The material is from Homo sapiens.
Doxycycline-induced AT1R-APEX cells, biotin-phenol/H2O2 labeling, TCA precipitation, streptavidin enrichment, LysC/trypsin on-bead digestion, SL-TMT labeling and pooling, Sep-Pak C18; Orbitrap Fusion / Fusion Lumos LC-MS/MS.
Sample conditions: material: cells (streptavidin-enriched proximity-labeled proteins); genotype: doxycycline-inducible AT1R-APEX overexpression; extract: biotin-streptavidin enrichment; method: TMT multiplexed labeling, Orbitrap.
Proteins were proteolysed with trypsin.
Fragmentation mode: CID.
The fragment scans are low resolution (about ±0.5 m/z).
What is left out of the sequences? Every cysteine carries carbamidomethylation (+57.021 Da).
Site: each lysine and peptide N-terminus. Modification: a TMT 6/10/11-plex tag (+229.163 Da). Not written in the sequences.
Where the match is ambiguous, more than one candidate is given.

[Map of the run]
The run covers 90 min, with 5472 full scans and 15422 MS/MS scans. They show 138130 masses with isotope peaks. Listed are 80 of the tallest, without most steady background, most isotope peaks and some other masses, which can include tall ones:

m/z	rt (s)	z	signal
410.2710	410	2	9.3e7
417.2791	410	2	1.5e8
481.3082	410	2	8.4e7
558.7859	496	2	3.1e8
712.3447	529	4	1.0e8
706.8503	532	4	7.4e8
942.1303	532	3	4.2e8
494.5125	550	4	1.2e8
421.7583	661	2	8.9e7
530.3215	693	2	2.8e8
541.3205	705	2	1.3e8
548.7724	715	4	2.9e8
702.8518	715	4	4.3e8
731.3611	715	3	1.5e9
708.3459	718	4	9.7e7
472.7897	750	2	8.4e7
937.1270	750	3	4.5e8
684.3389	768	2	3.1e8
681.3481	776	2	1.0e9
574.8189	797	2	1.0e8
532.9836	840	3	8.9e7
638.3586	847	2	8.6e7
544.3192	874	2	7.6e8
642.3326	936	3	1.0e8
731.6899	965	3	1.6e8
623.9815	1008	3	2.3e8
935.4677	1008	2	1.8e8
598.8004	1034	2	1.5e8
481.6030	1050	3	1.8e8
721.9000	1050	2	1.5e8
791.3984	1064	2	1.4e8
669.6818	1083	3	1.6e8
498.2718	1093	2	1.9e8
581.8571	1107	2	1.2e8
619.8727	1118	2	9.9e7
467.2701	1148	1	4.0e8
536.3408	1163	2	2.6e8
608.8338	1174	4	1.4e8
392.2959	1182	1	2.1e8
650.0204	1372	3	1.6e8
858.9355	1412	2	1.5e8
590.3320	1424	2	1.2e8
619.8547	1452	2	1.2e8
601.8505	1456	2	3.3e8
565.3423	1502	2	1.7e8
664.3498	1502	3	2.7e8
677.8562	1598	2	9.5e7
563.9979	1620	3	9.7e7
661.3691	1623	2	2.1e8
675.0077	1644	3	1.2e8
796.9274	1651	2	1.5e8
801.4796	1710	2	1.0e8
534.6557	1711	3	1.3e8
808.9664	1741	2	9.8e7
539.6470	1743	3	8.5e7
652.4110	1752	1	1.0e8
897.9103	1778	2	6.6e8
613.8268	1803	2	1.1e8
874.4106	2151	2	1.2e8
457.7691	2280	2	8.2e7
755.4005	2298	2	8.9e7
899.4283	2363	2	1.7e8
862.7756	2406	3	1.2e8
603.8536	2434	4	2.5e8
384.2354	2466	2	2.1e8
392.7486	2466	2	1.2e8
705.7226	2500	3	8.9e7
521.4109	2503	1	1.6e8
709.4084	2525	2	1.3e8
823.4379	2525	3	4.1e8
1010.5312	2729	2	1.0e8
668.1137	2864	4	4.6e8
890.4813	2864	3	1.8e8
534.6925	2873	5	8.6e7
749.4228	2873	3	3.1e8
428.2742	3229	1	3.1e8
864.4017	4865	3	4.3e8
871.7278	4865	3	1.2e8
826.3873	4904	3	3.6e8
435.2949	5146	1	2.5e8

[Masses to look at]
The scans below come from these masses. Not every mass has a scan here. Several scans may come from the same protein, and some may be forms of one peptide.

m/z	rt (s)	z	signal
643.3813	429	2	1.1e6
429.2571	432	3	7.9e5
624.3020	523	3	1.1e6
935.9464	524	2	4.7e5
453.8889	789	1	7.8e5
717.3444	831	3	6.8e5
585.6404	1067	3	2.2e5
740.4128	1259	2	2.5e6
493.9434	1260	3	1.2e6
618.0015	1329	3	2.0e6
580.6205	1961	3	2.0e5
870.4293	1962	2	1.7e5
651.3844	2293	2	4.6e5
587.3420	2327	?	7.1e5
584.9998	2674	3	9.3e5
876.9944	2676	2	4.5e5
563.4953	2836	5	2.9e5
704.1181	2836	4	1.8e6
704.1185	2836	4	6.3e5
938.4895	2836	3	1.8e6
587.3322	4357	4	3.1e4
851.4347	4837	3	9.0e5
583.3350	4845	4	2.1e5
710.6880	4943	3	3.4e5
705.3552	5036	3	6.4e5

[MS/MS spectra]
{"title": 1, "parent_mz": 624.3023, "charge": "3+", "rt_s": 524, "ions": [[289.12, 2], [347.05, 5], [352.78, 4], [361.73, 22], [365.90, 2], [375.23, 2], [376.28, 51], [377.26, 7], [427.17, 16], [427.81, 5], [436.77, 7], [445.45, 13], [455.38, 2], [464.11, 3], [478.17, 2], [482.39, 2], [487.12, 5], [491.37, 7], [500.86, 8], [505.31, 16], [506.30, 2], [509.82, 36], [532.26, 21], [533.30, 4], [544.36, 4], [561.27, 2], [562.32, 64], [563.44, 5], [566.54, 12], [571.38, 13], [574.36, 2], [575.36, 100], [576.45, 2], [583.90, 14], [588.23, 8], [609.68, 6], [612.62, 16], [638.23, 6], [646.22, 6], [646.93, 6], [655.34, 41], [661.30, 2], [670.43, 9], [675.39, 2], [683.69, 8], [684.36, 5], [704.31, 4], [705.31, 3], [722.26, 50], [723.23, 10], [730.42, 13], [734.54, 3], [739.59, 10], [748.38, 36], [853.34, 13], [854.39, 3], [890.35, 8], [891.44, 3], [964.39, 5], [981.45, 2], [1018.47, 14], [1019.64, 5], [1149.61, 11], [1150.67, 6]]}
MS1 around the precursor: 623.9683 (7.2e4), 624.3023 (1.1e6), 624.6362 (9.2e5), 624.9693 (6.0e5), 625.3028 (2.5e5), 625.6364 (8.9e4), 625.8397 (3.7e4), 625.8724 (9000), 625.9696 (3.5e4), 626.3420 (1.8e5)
Putative IDs:
1. SQSPTCQMCGEK, probability 99%
From: Tetraspanin-31 (TSPAN31, Q12999)
Peak assignments:
y1 376.28
y2 505.31
y3 562.32
y4 722.26
y4^2 361.73
y5 853.34
y6 981.45
y6^2 491.37
y7^2 571.38
y9^2 670.43
b3 532.26
b5 730.42
b6 890.35
b7 1018.47
b7^2 509.82
b8 1149.61
b8^2 575.36
b9^2 655.34
b10^2 683.69
b11^2 748.38
y3-H2O 544.36
y4-H2O 704.31
y6-NH3 964.39
y9-H2O^2 661.30
b6-H2O^2 436.77
b7-H2O^2 500.86
b8-H2O^2 566.54
b9-H2O^2 646.22
b11-H2O^2 739.59
y5^2 or b2-H2O 427.17
y1+i 377.26
y2+i 506.30
b3+i 533.30
y3+i 563.44
y4+i 723.23
y5+i 854.39
b6+i 891.44
b7+i 1019.64
b8+i 1150.67

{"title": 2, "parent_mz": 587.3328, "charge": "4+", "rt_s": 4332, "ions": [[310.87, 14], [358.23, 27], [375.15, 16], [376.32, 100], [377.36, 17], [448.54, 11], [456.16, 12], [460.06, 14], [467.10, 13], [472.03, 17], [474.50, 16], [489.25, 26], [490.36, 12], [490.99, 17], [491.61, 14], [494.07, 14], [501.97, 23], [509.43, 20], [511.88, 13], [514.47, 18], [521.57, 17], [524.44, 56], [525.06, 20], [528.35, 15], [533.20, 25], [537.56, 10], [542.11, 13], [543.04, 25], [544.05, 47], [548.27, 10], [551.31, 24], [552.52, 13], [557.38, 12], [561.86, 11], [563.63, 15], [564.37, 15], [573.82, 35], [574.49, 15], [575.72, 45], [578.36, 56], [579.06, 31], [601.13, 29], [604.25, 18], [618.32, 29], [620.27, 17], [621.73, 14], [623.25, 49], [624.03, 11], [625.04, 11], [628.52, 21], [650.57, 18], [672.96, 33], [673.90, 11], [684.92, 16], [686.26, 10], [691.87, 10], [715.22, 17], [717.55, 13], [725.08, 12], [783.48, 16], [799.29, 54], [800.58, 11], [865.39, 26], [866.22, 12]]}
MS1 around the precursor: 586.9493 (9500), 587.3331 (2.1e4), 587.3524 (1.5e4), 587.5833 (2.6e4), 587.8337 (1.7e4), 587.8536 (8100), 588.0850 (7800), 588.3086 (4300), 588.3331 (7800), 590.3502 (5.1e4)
Putative IDs:
1. M(ox)QVNAEEVVVGDLVEIK, probability 99%
From: Sodium/potassium-transporting ATPase subunit alpha-3 (ATP1A3, P13637)
Peak assignments:
y1 376.32
y2 489.25
y3 618.32
y4 717.55
y8^2 551.31
y10^2 650.57
b3 604.25
b8^2 573.82
b9^2 623.25
b10^2 672.96
y1+i 377.36
y2+i 490.36

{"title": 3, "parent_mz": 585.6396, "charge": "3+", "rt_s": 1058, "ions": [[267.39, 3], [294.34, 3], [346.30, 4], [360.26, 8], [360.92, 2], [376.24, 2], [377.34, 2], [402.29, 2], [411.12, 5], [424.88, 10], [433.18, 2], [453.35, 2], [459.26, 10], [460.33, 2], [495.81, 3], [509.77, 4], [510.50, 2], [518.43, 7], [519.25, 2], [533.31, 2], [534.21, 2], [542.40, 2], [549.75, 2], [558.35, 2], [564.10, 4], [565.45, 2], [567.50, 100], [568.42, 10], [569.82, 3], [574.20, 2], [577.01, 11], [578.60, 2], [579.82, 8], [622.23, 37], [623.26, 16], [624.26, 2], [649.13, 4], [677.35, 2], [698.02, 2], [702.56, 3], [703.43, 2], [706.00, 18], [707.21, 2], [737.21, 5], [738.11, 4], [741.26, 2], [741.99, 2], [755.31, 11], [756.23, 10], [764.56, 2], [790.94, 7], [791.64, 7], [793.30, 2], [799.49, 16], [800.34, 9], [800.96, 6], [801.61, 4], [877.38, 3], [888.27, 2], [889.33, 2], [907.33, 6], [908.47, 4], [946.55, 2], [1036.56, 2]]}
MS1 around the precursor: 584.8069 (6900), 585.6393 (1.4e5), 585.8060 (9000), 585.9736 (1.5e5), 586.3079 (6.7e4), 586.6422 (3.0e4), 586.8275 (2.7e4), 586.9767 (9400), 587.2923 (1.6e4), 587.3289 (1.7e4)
Putative IDs:
1. FRGEEGLDYGGVAR, probability 99%
From: E3 ubiquitin-protein ligase SMURF1 (SMURF1, Q9HCE7) (or a close relative)
Peak assignments:
y4 402.29
y5 459.26
y6 622.23
y7 737.21
y9 907.33
y10 1036.56
b1 377.34
b2 533.31
b5^2 424.88
b8^2 567.50
b10^2 677.35
b11^2 706.00
b12^2 755.31
b13^2 790.94
y5+i 460.33
y6+i 623.26
y9+i 908.47

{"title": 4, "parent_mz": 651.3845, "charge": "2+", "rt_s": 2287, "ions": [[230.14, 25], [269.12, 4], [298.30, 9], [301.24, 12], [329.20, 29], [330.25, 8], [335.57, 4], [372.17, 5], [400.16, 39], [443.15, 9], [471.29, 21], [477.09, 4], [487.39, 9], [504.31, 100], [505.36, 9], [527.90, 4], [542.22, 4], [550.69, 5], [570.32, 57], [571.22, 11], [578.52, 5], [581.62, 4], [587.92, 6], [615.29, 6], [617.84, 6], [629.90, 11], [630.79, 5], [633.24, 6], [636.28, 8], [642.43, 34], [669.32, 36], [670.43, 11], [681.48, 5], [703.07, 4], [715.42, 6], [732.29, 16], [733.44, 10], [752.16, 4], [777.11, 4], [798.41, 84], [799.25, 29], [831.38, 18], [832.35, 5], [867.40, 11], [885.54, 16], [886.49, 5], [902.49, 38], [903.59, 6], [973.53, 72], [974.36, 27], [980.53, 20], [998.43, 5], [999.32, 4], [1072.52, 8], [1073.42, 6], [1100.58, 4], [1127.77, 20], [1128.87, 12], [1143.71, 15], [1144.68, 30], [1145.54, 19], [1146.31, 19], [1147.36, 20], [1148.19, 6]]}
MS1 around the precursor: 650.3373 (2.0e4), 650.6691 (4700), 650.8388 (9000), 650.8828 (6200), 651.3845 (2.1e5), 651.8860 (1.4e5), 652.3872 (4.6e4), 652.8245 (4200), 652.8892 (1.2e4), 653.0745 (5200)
Putative IDs:
1. VAAVVESLER, probability 99%
From: Probable phospholipid-transporting ATPase IIB (ATP9B, O43861)
Peak assignments:
y4 504.31
y5 633.24
y6 732.29
y7 831.38
y8 902.49
y9 973.53
y9^2 487.39
b1 329.20
b2 400.16
b3 471.29
b4 570.32
b5 669.32
b6 798.41
b7 885.54
b8 998.43
y5-H2O 615.29
y6-NH3 715.42
b7-H2O 867.40
b8-H2O 980.53
a1 301.24
a2 372.17
p-H2O^2 642.43
y4+i 505.36
b4+i 571.22
b5+i 670.43
b6+i 799.25
y7+i 832.35
b7+i 886.49
y8+i 903.59
y9+i 974.36

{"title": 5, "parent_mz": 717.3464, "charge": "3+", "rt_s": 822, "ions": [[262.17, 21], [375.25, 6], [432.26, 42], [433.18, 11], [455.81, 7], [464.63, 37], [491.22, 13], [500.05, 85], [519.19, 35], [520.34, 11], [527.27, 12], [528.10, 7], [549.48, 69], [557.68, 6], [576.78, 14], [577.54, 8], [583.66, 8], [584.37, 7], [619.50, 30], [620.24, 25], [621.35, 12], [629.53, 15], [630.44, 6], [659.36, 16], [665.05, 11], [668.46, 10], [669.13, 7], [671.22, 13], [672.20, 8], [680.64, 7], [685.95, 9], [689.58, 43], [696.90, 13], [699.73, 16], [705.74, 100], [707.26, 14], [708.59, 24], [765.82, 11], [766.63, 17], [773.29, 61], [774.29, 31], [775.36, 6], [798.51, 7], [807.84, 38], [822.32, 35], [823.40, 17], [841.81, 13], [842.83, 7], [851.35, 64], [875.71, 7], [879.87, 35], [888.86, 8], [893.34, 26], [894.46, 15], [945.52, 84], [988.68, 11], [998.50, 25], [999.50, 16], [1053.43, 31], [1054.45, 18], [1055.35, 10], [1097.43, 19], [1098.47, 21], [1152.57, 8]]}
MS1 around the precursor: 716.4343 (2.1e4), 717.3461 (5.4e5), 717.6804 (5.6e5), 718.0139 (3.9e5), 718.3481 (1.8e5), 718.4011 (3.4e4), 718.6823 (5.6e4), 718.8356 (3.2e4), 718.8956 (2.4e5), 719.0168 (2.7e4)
Putative IDs:
1. TCPANPGAVCADSTSGLSR, probability 99%
From: Solute carrier organic anion transporter family member 4A1 (SLCO4A1, Q96BD0)
Peak assignments:
y2 262.17
y3 375.25
y4 432.26
y5 519.19
y6 620.24
y7 707.26
y8 822.32
y9 893.34
y10 1053.43
y10^2 527.27
y11 1152.57
y11^2 576.78
y14^2 689.58
b2 491.22
b4 659.36
b5 773.29
b8 998.50
b9 1097.43
b9^2 549.48
b10^2 629.53
b11^2 665.05
b13^2 765.82
b16^2 888.86
b18^2 988.68
y4+i 433.18
y5+i 520.34
y6+i 621.35
b5+i 774.29
y8+i 823.40
y9+i 894.46
b8+i 999.50
y10+i 1054.45

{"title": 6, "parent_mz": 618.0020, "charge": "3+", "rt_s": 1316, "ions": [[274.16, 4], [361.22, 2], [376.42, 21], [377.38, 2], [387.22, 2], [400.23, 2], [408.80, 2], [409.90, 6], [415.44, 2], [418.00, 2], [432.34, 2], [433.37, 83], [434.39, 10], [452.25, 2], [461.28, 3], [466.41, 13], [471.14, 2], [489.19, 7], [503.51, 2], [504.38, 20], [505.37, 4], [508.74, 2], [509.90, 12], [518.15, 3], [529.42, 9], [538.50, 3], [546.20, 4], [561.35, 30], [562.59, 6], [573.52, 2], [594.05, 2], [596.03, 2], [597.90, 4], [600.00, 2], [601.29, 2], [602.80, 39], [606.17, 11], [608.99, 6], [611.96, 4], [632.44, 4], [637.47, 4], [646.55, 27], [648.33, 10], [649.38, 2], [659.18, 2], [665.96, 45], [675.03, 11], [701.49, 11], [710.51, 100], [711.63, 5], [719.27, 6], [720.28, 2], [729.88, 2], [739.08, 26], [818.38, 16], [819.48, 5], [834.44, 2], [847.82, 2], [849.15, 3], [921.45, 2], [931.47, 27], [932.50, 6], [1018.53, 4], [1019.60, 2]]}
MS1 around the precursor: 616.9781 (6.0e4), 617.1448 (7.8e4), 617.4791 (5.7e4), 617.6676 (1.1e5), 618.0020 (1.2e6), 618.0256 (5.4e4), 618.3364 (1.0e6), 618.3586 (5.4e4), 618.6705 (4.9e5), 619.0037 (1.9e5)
Putative IDs:
1. DTCIVISGESGAGK, probability 99%
From: Unconventional myosin-Id (MYO1D, O94832) (or a close relative)
Peak assignments:
y1 376.42
y2 433.37
y3 504.38
y4 561.35
y5 648.33
y7 834.44
y8 921.45
y8^2 461.28
b3 606.17
b4 719.27
b5 818.38
b6 931.47
b6^2 466.41
b7 1018.53
b7^2 509.90
b9^2 602.80
b10^2 646.55
b11^2 675.03
b12^2 710.51
b13^2 739.08
b8-H2O^2 529.42
b11-H2O^2 665.96
b12-H2O^2 701.49
y1+i 377.38
y2+i 434.39
y3+i 505.37
y5+i 649.38
b4+i 720.28
b5+i 819.48
b6+i 932.50
b7+i 1019.60

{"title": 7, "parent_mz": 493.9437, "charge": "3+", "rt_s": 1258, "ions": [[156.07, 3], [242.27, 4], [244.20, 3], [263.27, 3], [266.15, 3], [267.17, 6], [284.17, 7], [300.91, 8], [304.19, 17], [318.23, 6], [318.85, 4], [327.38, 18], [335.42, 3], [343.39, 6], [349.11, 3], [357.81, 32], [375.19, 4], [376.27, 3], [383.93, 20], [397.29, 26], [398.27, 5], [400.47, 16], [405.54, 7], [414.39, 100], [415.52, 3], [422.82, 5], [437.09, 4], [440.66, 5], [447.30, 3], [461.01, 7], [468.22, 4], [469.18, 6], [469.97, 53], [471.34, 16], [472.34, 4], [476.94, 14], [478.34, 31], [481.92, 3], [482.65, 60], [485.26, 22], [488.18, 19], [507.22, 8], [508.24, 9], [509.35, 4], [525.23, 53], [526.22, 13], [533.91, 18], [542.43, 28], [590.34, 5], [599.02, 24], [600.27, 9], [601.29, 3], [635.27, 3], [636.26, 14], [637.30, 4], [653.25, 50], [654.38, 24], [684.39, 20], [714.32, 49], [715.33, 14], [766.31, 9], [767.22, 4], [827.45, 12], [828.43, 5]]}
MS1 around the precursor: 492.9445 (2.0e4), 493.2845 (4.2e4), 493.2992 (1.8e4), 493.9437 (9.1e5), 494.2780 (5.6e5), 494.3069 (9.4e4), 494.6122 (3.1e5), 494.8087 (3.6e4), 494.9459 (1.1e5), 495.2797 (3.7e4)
Putative IDs:
1. LQENLQQLQH, probability 99%
From: Syntaxin-12 (STX12, Q86Y82)
Peak assignments:
y1 156.07
y2 284.17
y3 397.29
y4 525.23
y5 653.25
y5^2 327.38
y6 766.31
y6^2 383.93
y7^2 440.66
b2 471.34
b3 600.27
b4 714.32
b4^2 357.81
b5 827.45
b5^2 414.39
b6^2 478.34
b7^2 542.43
b8^2 599.02
y4-H2O 507.22
y4-NH3 508.24
y5-NH3 636.26
p-H2O^3 488.18
y3+i 398.27
b2+i 472.34
y4-NH3+i 509.35
y4+i 526.22
b3+i 601.29
y5-NH3+i 637.30
y5+i 654.38
b4+i 715.33
y6+i 767.22
b5+i 828.43

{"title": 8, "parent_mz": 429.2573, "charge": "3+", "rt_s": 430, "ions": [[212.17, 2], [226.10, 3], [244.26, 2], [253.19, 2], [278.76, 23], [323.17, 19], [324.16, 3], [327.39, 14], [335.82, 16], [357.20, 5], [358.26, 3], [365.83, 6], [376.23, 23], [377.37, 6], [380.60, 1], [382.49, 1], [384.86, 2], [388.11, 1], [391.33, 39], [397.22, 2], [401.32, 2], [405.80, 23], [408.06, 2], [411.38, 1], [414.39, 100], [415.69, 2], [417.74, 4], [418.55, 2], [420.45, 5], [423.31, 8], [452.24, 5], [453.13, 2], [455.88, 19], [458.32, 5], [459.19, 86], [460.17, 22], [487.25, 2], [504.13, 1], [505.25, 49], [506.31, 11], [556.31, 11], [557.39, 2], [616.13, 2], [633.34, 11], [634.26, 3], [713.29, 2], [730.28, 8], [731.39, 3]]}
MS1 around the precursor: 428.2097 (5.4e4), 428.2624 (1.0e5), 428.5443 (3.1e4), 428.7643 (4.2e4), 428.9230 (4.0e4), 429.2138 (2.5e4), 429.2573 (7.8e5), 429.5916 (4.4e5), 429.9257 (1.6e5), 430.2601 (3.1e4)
Putative IDs:
1. SAAPPQEK, probability 99%
From: Calpastatin (CAST, P20810)
Peak assignments:
y1 376.23
y2 505.25
y3 633.34
y4 730.28
y4^2 365.83
y5^2 414.39
b3 459.19
b4 556.31
b4^2 278.76
b5^2 327.39
b6^2 391.33
b7^2 455.88
y2-H2O 487.25
p-H2O^3 423.31
y1+i 377.37
b3+i 460.17
y2+i 506.31
b4+i 557.39
y3+i 634.26
y4+i 731.39

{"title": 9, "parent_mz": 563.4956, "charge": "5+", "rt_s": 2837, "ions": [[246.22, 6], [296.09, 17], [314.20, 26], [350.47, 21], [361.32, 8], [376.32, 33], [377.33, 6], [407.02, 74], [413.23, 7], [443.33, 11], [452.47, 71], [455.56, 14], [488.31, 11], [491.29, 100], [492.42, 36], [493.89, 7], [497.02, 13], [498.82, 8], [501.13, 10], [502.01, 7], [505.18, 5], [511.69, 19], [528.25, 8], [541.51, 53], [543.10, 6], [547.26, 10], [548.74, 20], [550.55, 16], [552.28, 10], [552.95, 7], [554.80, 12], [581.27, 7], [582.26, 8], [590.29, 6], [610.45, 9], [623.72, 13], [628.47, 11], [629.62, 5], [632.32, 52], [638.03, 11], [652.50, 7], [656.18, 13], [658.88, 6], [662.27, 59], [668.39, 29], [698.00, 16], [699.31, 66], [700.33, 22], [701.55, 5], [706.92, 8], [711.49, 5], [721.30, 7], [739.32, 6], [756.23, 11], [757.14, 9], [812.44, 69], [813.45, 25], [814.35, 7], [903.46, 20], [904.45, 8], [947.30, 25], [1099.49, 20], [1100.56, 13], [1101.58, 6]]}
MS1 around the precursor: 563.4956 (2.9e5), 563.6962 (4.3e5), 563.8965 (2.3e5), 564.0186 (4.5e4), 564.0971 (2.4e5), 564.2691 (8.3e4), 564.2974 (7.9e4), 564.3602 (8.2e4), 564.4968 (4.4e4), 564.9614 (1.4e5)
Putative IDs:
1. AIVDALPPPCESACTVPTDVDK, probability 99%
From: Inorganic pyrophosphatase (PPA1, Q15181)
Peak assignments:
y1 376.32
y2 491.29
y2^2 246.22
y3 590.29
y6 903.46
y6^2 452.47
y11^2 711.49
b4 628.47
b5 699.31
b6 812.44
y8^2 or b9^2 552.28
y9^2 or b10^2 632.32
y1+i 377.33
y2+i 492.42
b4+i 629.62
b5+i 700.33
b6+i 813.45

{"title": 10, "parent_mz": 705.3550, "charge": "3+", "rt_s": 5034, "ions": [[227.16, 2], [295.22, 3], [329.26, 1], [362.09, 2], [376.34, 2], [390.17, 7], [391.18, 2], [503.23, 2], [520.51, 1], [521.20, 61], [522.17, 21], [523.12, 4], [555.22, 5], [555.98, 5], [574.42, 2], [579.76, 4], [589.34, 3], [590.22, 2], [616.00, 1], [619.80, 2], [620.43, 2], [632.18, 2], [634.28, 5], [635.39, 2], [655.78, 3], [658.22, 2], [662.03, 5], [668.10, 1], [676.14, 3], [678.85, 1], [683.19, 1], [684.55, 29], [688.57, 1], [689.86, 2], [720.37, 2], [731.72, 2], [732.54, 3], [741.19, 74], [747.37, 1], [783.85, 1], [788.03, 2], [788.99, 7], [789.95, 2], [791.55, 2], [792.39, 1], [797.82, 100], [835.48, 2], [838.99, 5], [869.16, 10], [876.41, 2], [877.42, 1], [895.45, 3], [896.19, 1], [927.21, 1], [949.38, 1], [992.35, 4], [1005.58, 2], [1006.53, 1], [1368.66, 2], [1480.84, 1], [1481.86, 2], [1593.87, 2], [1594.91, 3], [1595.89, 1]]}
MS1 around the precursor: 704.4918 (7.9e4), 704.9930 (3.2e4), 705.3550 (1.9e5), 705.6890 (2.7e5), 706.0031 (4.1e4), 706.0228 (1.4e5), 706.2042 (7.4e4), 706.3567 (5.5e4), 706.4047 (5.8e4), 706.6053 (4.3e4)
Putative IDs:
1. VFIMDNCEELIPEYL, probability 99%
From: Heat shock protein HSP 90-alpha (HSP90AA1, P07900)
Peak assignments:
y4 521.20
y5 634.28
y7 876.41
b3 589.34
b4 720.37
b7^2 555.22
b8^2 619.80
b9^2 684.55
b10^2 741.19
b11^2 797.82
y4-H2O 503.23
y4+i 522.17
y5+i 635.39

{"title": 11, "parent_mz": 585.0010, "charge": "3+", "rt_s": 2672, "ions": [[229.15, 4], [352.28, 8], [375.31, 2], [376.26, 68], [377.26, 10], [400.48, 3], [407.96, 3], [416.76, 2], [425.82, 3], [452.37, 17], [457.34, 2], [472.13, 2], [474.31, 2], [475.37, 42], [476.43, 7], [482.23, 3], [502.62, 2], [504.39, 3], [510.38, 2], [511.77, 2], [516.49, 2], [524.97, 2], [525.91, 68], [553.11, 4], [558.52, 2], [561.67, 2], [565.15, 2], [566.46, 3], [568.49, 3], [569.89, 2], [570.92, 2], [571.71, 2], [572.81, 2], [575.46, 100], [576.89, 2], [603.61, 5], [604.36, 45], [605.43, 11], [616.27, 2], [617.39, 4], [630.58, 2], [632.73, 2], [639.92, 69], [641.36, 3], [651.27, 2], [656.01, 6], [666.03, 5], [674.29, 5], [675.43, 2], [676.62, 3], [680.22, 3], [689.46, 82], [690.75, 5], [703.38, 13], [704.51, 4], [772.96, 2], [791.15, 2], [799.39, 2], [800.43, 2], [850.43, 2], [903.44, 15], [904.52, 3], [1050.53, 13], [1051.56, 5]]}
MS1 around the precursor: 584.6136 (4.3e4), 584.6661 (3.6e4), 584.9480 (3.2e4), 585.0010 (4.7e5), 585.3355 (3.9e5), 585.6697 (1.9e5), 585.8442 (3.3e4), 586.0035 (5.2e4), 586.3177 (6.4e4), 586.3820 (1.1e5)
Putative IDs:
1. ASDLTDAFVEVK, probability 99%
From: C2 domain-containing protein 5 (C2CD5, Q86YS7)
Peak assignments:
y1 376.26
y2 475.37
y3 604.36
y4 703.38
y4^2 352.28
y5^2 425.82
b4 616.27
b7 903.44
b8 1050.53
b8^2 525.91
b9^2 575.46
b10^2 639.92
b11^2 689.46
y2-H2O 457.34
b7^2 or y6-H2O^2 452.37
y1+i 377.26
y2+i 476.43
y3+i 605.43
y4+i 704.51
b8+i 1051.56

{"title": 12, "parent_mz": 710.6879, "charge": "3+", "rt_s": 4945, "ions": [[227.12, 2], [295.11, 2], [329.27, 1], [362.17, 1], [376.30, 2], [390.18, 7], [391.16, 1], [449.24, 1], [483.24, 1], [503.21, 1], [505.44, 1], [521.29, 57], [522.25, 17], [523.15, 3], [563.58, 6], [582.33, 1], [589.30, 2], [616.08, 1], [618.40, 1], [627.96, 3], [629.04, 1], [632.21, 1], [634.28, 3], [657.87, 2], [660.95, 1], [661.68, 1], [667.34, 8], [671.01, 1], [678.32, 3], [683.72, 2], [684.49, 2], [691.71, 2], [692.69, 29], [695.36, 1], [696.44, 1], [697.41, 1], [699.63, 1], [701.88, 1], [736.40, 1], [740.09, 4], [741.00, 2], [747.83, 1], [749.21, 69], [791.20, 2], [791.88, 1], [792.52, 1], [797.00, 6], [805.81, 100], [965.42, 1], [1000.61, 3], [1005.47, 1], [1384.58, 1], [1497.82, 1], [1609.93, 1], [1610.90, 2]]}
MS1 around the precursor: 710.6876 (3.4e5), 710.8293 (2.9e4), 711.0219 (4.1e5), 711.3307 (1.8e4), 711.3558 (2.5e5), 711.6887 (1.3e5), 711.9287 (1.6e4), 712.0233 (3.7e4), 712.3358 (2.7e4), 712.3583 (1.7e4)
Compared with scan 10, the neutral mass is about 16.00 Da heavier. Recurring here: scan 10's y4 and y5. Shifted by that mass, divided by the ion's charge: that scan's b7^2 to 563.58, b8^2 to 627.96, b9^2 to 692.69, b10^2 to 749.21, b11^2 to 805.81.
Putative IDs:
1. VFIM(ox)DNCEELIPEYL, probability 90%
From: Heat shock protein HSP 90-alpha (HSP90AA1, P07900)
Peak assignments:
y2 295.11
y4 521.29
y5 634.28
y8 1005.47
b7^2 563.58
b8^2 627.96
b9^2 692.69
b10^2 749.21
b11^2 805.81
b10-H2O^2 740.09
y4+i 522.25

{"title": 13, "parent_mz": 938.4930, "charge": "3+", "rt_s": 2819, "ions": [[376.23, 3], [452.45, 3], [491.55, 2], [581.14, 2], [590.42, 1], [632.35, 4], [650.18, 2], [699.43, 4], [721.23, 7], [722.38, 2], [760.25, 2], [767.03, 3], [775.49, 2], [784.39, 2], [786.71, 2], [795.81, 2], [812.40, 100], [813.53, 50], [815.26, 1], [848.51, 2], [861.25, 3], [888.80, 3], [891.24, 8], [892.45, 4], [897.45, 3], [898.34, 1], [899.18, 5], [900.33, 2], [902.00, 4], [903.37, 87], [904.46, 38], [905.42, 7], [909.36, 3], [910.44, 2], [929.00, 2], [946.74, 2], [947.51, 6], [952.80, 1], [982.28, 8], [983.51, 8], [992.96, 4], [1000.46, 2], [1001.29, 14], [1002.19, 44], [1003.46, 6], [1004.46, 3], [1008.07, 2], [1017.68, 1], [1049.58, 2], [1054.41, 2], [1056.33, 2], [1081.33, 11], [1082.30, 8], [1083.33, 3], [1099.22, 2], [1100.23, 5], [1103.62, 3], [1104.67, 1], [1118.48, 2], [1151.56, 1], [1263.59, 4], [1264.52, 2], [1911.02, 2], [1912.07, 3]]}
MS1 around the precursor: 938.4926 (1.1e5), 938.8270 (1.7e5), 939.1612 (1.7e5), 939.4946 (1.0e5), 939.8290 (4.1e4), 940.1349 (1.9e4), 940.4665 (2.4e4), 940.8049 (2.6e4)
Same neutral mass as scan 9, at another charge and at about the same time. Recurring here: that scan's b5, b6, y1 and y6.
Putative IDs:
1. AIVDALPPPCESACTVPTDVDK, probability 99%
From: Inorganic pyrophosphatase (PPA1, Q15181)
Peak assignments:
y1 376.23
y6 903.37
y16^2 1001.29
b5 699.43
b6 812.40
b7 909.36
b15-H2O^2 897.45
a6 784.39
b6+i 813.53
b7+i 910.44

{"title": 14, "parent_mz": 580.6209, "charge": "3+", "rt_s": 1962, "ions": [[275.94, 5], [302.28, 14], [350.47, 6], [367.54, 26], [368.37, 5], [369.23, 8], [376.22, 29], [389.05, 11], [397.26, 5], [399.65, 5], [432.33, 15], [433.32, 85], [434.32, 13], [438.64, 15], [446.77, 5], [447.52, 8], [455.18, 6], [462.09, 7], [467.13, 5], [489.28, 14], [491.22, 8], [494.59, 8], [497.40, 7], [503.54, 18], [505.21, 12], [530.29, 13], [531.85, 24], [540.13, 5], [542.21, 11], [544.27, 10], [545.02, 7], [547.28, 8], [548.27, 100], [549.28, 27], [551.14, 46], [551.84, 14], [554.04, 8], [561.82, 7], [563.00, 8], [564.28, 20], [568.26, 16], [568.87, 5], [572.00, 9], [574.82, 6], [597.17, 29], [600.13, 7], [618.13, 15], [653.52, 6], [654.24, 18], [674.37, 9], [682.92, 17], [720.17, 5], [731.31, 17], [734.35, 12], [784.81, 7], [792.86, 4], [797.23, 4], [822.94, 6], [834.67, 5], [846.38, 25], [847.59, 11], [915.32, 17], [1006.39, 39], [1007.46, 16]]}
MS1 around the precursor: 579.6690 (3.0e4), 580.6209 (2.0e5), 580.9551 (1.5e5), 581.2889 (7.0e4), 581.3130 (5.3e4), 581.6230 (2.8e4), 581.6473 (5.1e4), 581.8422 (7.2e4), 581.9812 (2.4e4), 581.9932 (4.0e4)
Putative IDs:
1. CVELDCWDGK, probability 99%
From: 1-phosphatidylinositol 4,5-bisphosphate phosphodiesterase beta-4 (PLCB4, Q15147)
Peak assignments:
y1 376.22
y2 433.32
y3 548.27
y4 734.35
y6^2 505.21
y7^2 561.82
b2 489.28
b4 731.31
b5 846.38
b6 1006.39
b6^2 503.54
b7^2 597.17
b8^2 654.24
b9^2 682.92
y3-H2O 530.29
y5-H2O^2 438.64
y2+i 434.32
y3+i 549.28
b6+i 1007.46

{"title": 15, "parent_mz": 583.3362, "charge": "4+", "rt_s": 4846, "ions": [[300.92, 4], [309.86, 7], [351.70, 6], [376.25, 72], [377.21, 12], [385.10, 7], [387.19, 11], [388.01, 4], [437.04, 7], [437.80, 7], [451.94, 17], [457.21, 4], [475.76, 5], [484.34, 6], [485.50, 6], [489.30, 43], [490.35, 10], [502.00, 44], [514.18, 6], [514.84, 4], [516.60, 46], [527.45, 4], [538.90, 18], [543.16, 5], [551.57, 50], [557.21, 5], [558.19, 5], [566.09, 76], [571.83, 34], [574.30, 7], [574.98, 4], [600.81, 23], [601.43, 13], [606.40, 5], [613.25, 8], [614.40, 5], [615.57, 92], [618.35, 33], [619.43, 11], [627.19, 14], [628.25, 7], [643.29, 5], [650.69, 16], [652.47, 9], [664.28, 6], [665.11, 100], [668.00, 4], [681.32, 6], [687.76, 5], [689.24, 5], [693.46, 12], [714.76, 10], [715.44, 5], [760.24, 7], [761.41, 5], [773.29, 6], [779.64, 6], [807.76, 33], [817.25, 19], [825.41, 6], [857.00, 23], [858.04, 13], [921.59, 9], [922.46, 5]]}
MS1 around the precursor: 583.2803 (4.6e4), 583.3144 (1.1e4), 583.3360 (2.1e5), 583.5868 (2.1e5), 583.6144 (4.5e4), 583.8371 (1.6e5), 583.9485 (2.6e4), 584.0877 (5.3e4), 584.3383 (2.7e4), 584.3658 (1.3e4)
Relative to scan 2, this peptide measures about 15.99 Da lighter. Recurring here: that scan's y1, y3, y8^2 and y10^2. Moved by the same mass, divided by the ion's charge: scan 2's b8^2 to 566.09, b9^2 to 615.57, b10^2 to 665.11.
Putative IDs:
1. MQVNAEEVVVGDLVEIK, probability 90%
From: Sodium/potassium-transporting ATPase subunit alpha-3 (ATP1A3, P13637)
Peak assignments:
y1 376.25
y3 618.35
y7^2 502.00
y8^2 551.57
y9^2 600.81
y10^2 650.69
y11^2 714.76
y12^2 779.64
b5 773.29
b5^2 387.19
b6^2 451.94
b8^2 566.09
b9^2 615.57
b10^2 665.11
b11^2 693.46
b13^2 807.76
b14^2 857.00
y2 or b2 489.30
y15^2 or b15^2 921.59
y1+i 377.21
y3+i 619.43

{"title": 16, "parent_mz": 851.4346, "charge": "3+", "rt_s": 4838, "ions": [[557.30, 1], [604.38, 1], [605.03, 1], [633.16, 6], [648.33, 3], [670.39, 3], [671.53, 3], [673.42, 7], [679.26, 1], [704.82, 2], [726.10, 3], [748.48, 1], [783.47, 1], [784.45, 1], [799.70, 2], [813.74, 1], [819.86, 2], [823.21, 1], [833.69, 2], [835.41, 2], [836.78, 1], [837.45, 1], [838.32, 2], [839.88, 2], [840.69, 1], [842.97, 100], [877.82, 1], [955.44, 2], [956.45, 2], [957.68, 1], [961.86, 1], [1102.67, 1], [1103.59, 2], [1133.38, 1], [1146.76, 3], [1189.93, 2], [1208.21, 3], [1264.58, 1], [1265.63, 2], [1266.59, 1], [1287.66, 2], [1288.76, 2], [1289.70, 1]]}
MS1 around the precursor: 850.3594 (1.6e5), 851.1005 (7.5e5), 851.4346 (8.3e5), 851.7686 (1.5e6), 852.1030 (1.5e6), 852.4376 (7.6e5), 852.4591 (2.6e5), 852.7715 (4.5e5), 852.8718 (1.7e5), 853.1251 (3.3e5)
Putative IDs:
1. DVIILGDFGQGPDSNDYDILR via the M+1 peak, probability 55%
2. DVIILGDFGQ(deam)GPDSNDYDILR, probability 20%
3. DVIILGDFGQGPDSN(deam)DYDILR, probability 5%
From: Endonuclease/exonuclease/phosphatase family domain-containing protein 1 (EEPD1, Q7L9B9)
Peak assignments under the best match:
y11^2 633.16
b4 670.39

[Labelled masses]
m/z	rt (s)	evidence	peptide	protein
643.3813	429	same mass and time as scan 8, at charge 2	SAAPPQEK	CAST
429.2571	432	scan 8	SAAPPQEK	CAST
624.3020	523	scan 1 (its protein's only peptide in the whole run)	SQSPTCQMCGEK	TSPAN31 (rests on one peptide)
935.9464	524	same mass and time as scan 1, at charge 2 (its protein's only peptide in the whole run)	SQSPTCQMCGEK	TSPAN31 (rests on one peptide)
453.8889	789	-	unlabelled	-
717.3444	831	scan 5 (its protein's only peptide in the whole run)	TCPANPGAVCADSTSGLSR	SLCO4A1 (rests on one peptide)
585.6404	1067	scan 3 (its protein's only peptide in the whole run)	FRGEEGLDYGGVAR	SMURF1 (or a close relative) (rests on one peptide)
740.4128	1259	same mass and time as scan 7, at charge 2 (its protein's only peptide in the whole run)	LQENLQQLQH	STX12 (rests on one peptide)
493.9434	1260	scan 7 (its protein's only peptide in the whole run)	LQENLQQLQH	STX12 (rests on one peptide)
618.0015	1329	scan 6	DTCIVISGESGAGK	MYO1D (or a close relative)
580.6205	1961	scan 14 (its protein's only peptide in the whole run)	CVELDCWDGK	PLCB4 (rests on one peptide)
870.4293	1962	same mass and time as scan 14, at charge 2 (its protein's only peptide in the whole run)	CVELDCWDGK	PLCB4 (rests on one peptide)
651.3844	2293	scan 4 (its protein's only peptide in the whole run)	VAAVVESLER	ATP9B (rests on one peptide)
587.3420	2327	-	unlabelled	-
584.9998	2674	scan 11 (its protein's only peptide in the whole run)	ASDLTDAFVEVK	C2CD5 (rests on one peptide)
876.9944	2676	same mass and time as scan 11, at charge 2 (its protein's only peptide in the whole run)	ASDLTDAFVEVK	C2CD5 (rests on one peptide)
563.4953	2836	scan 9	AIVDALPPPCESACTVPTDVDK	PPA1
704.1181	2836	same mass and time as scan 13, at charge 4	AIVDALPPPCESACTVPTDVDK	PPA1
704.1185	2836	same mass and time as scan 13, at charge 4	AIVDALPPPCESACTVPTDVDK	PPA1
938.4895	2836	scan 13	AIVDALPPPCESACTVPTDVDK	PPA1
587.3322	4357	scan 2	M(ox)QVNAEEVVVGDLVEIK	ATP1A3
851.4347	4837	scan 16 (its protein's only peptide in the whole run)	DVIILGDFGQGPDSNDYDILR via the M+1 peak (modification uncertain)	EEPD1 (rests on one peptide)
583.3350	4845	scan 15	MQVNAEEVVVGDLVEIK	ATP1A3
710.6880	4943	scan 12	VFIM(ox)DNCEELIPEYL	HSP90AA1
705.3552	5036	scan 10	VFIMDNCEELIPEYL	HSP90AA1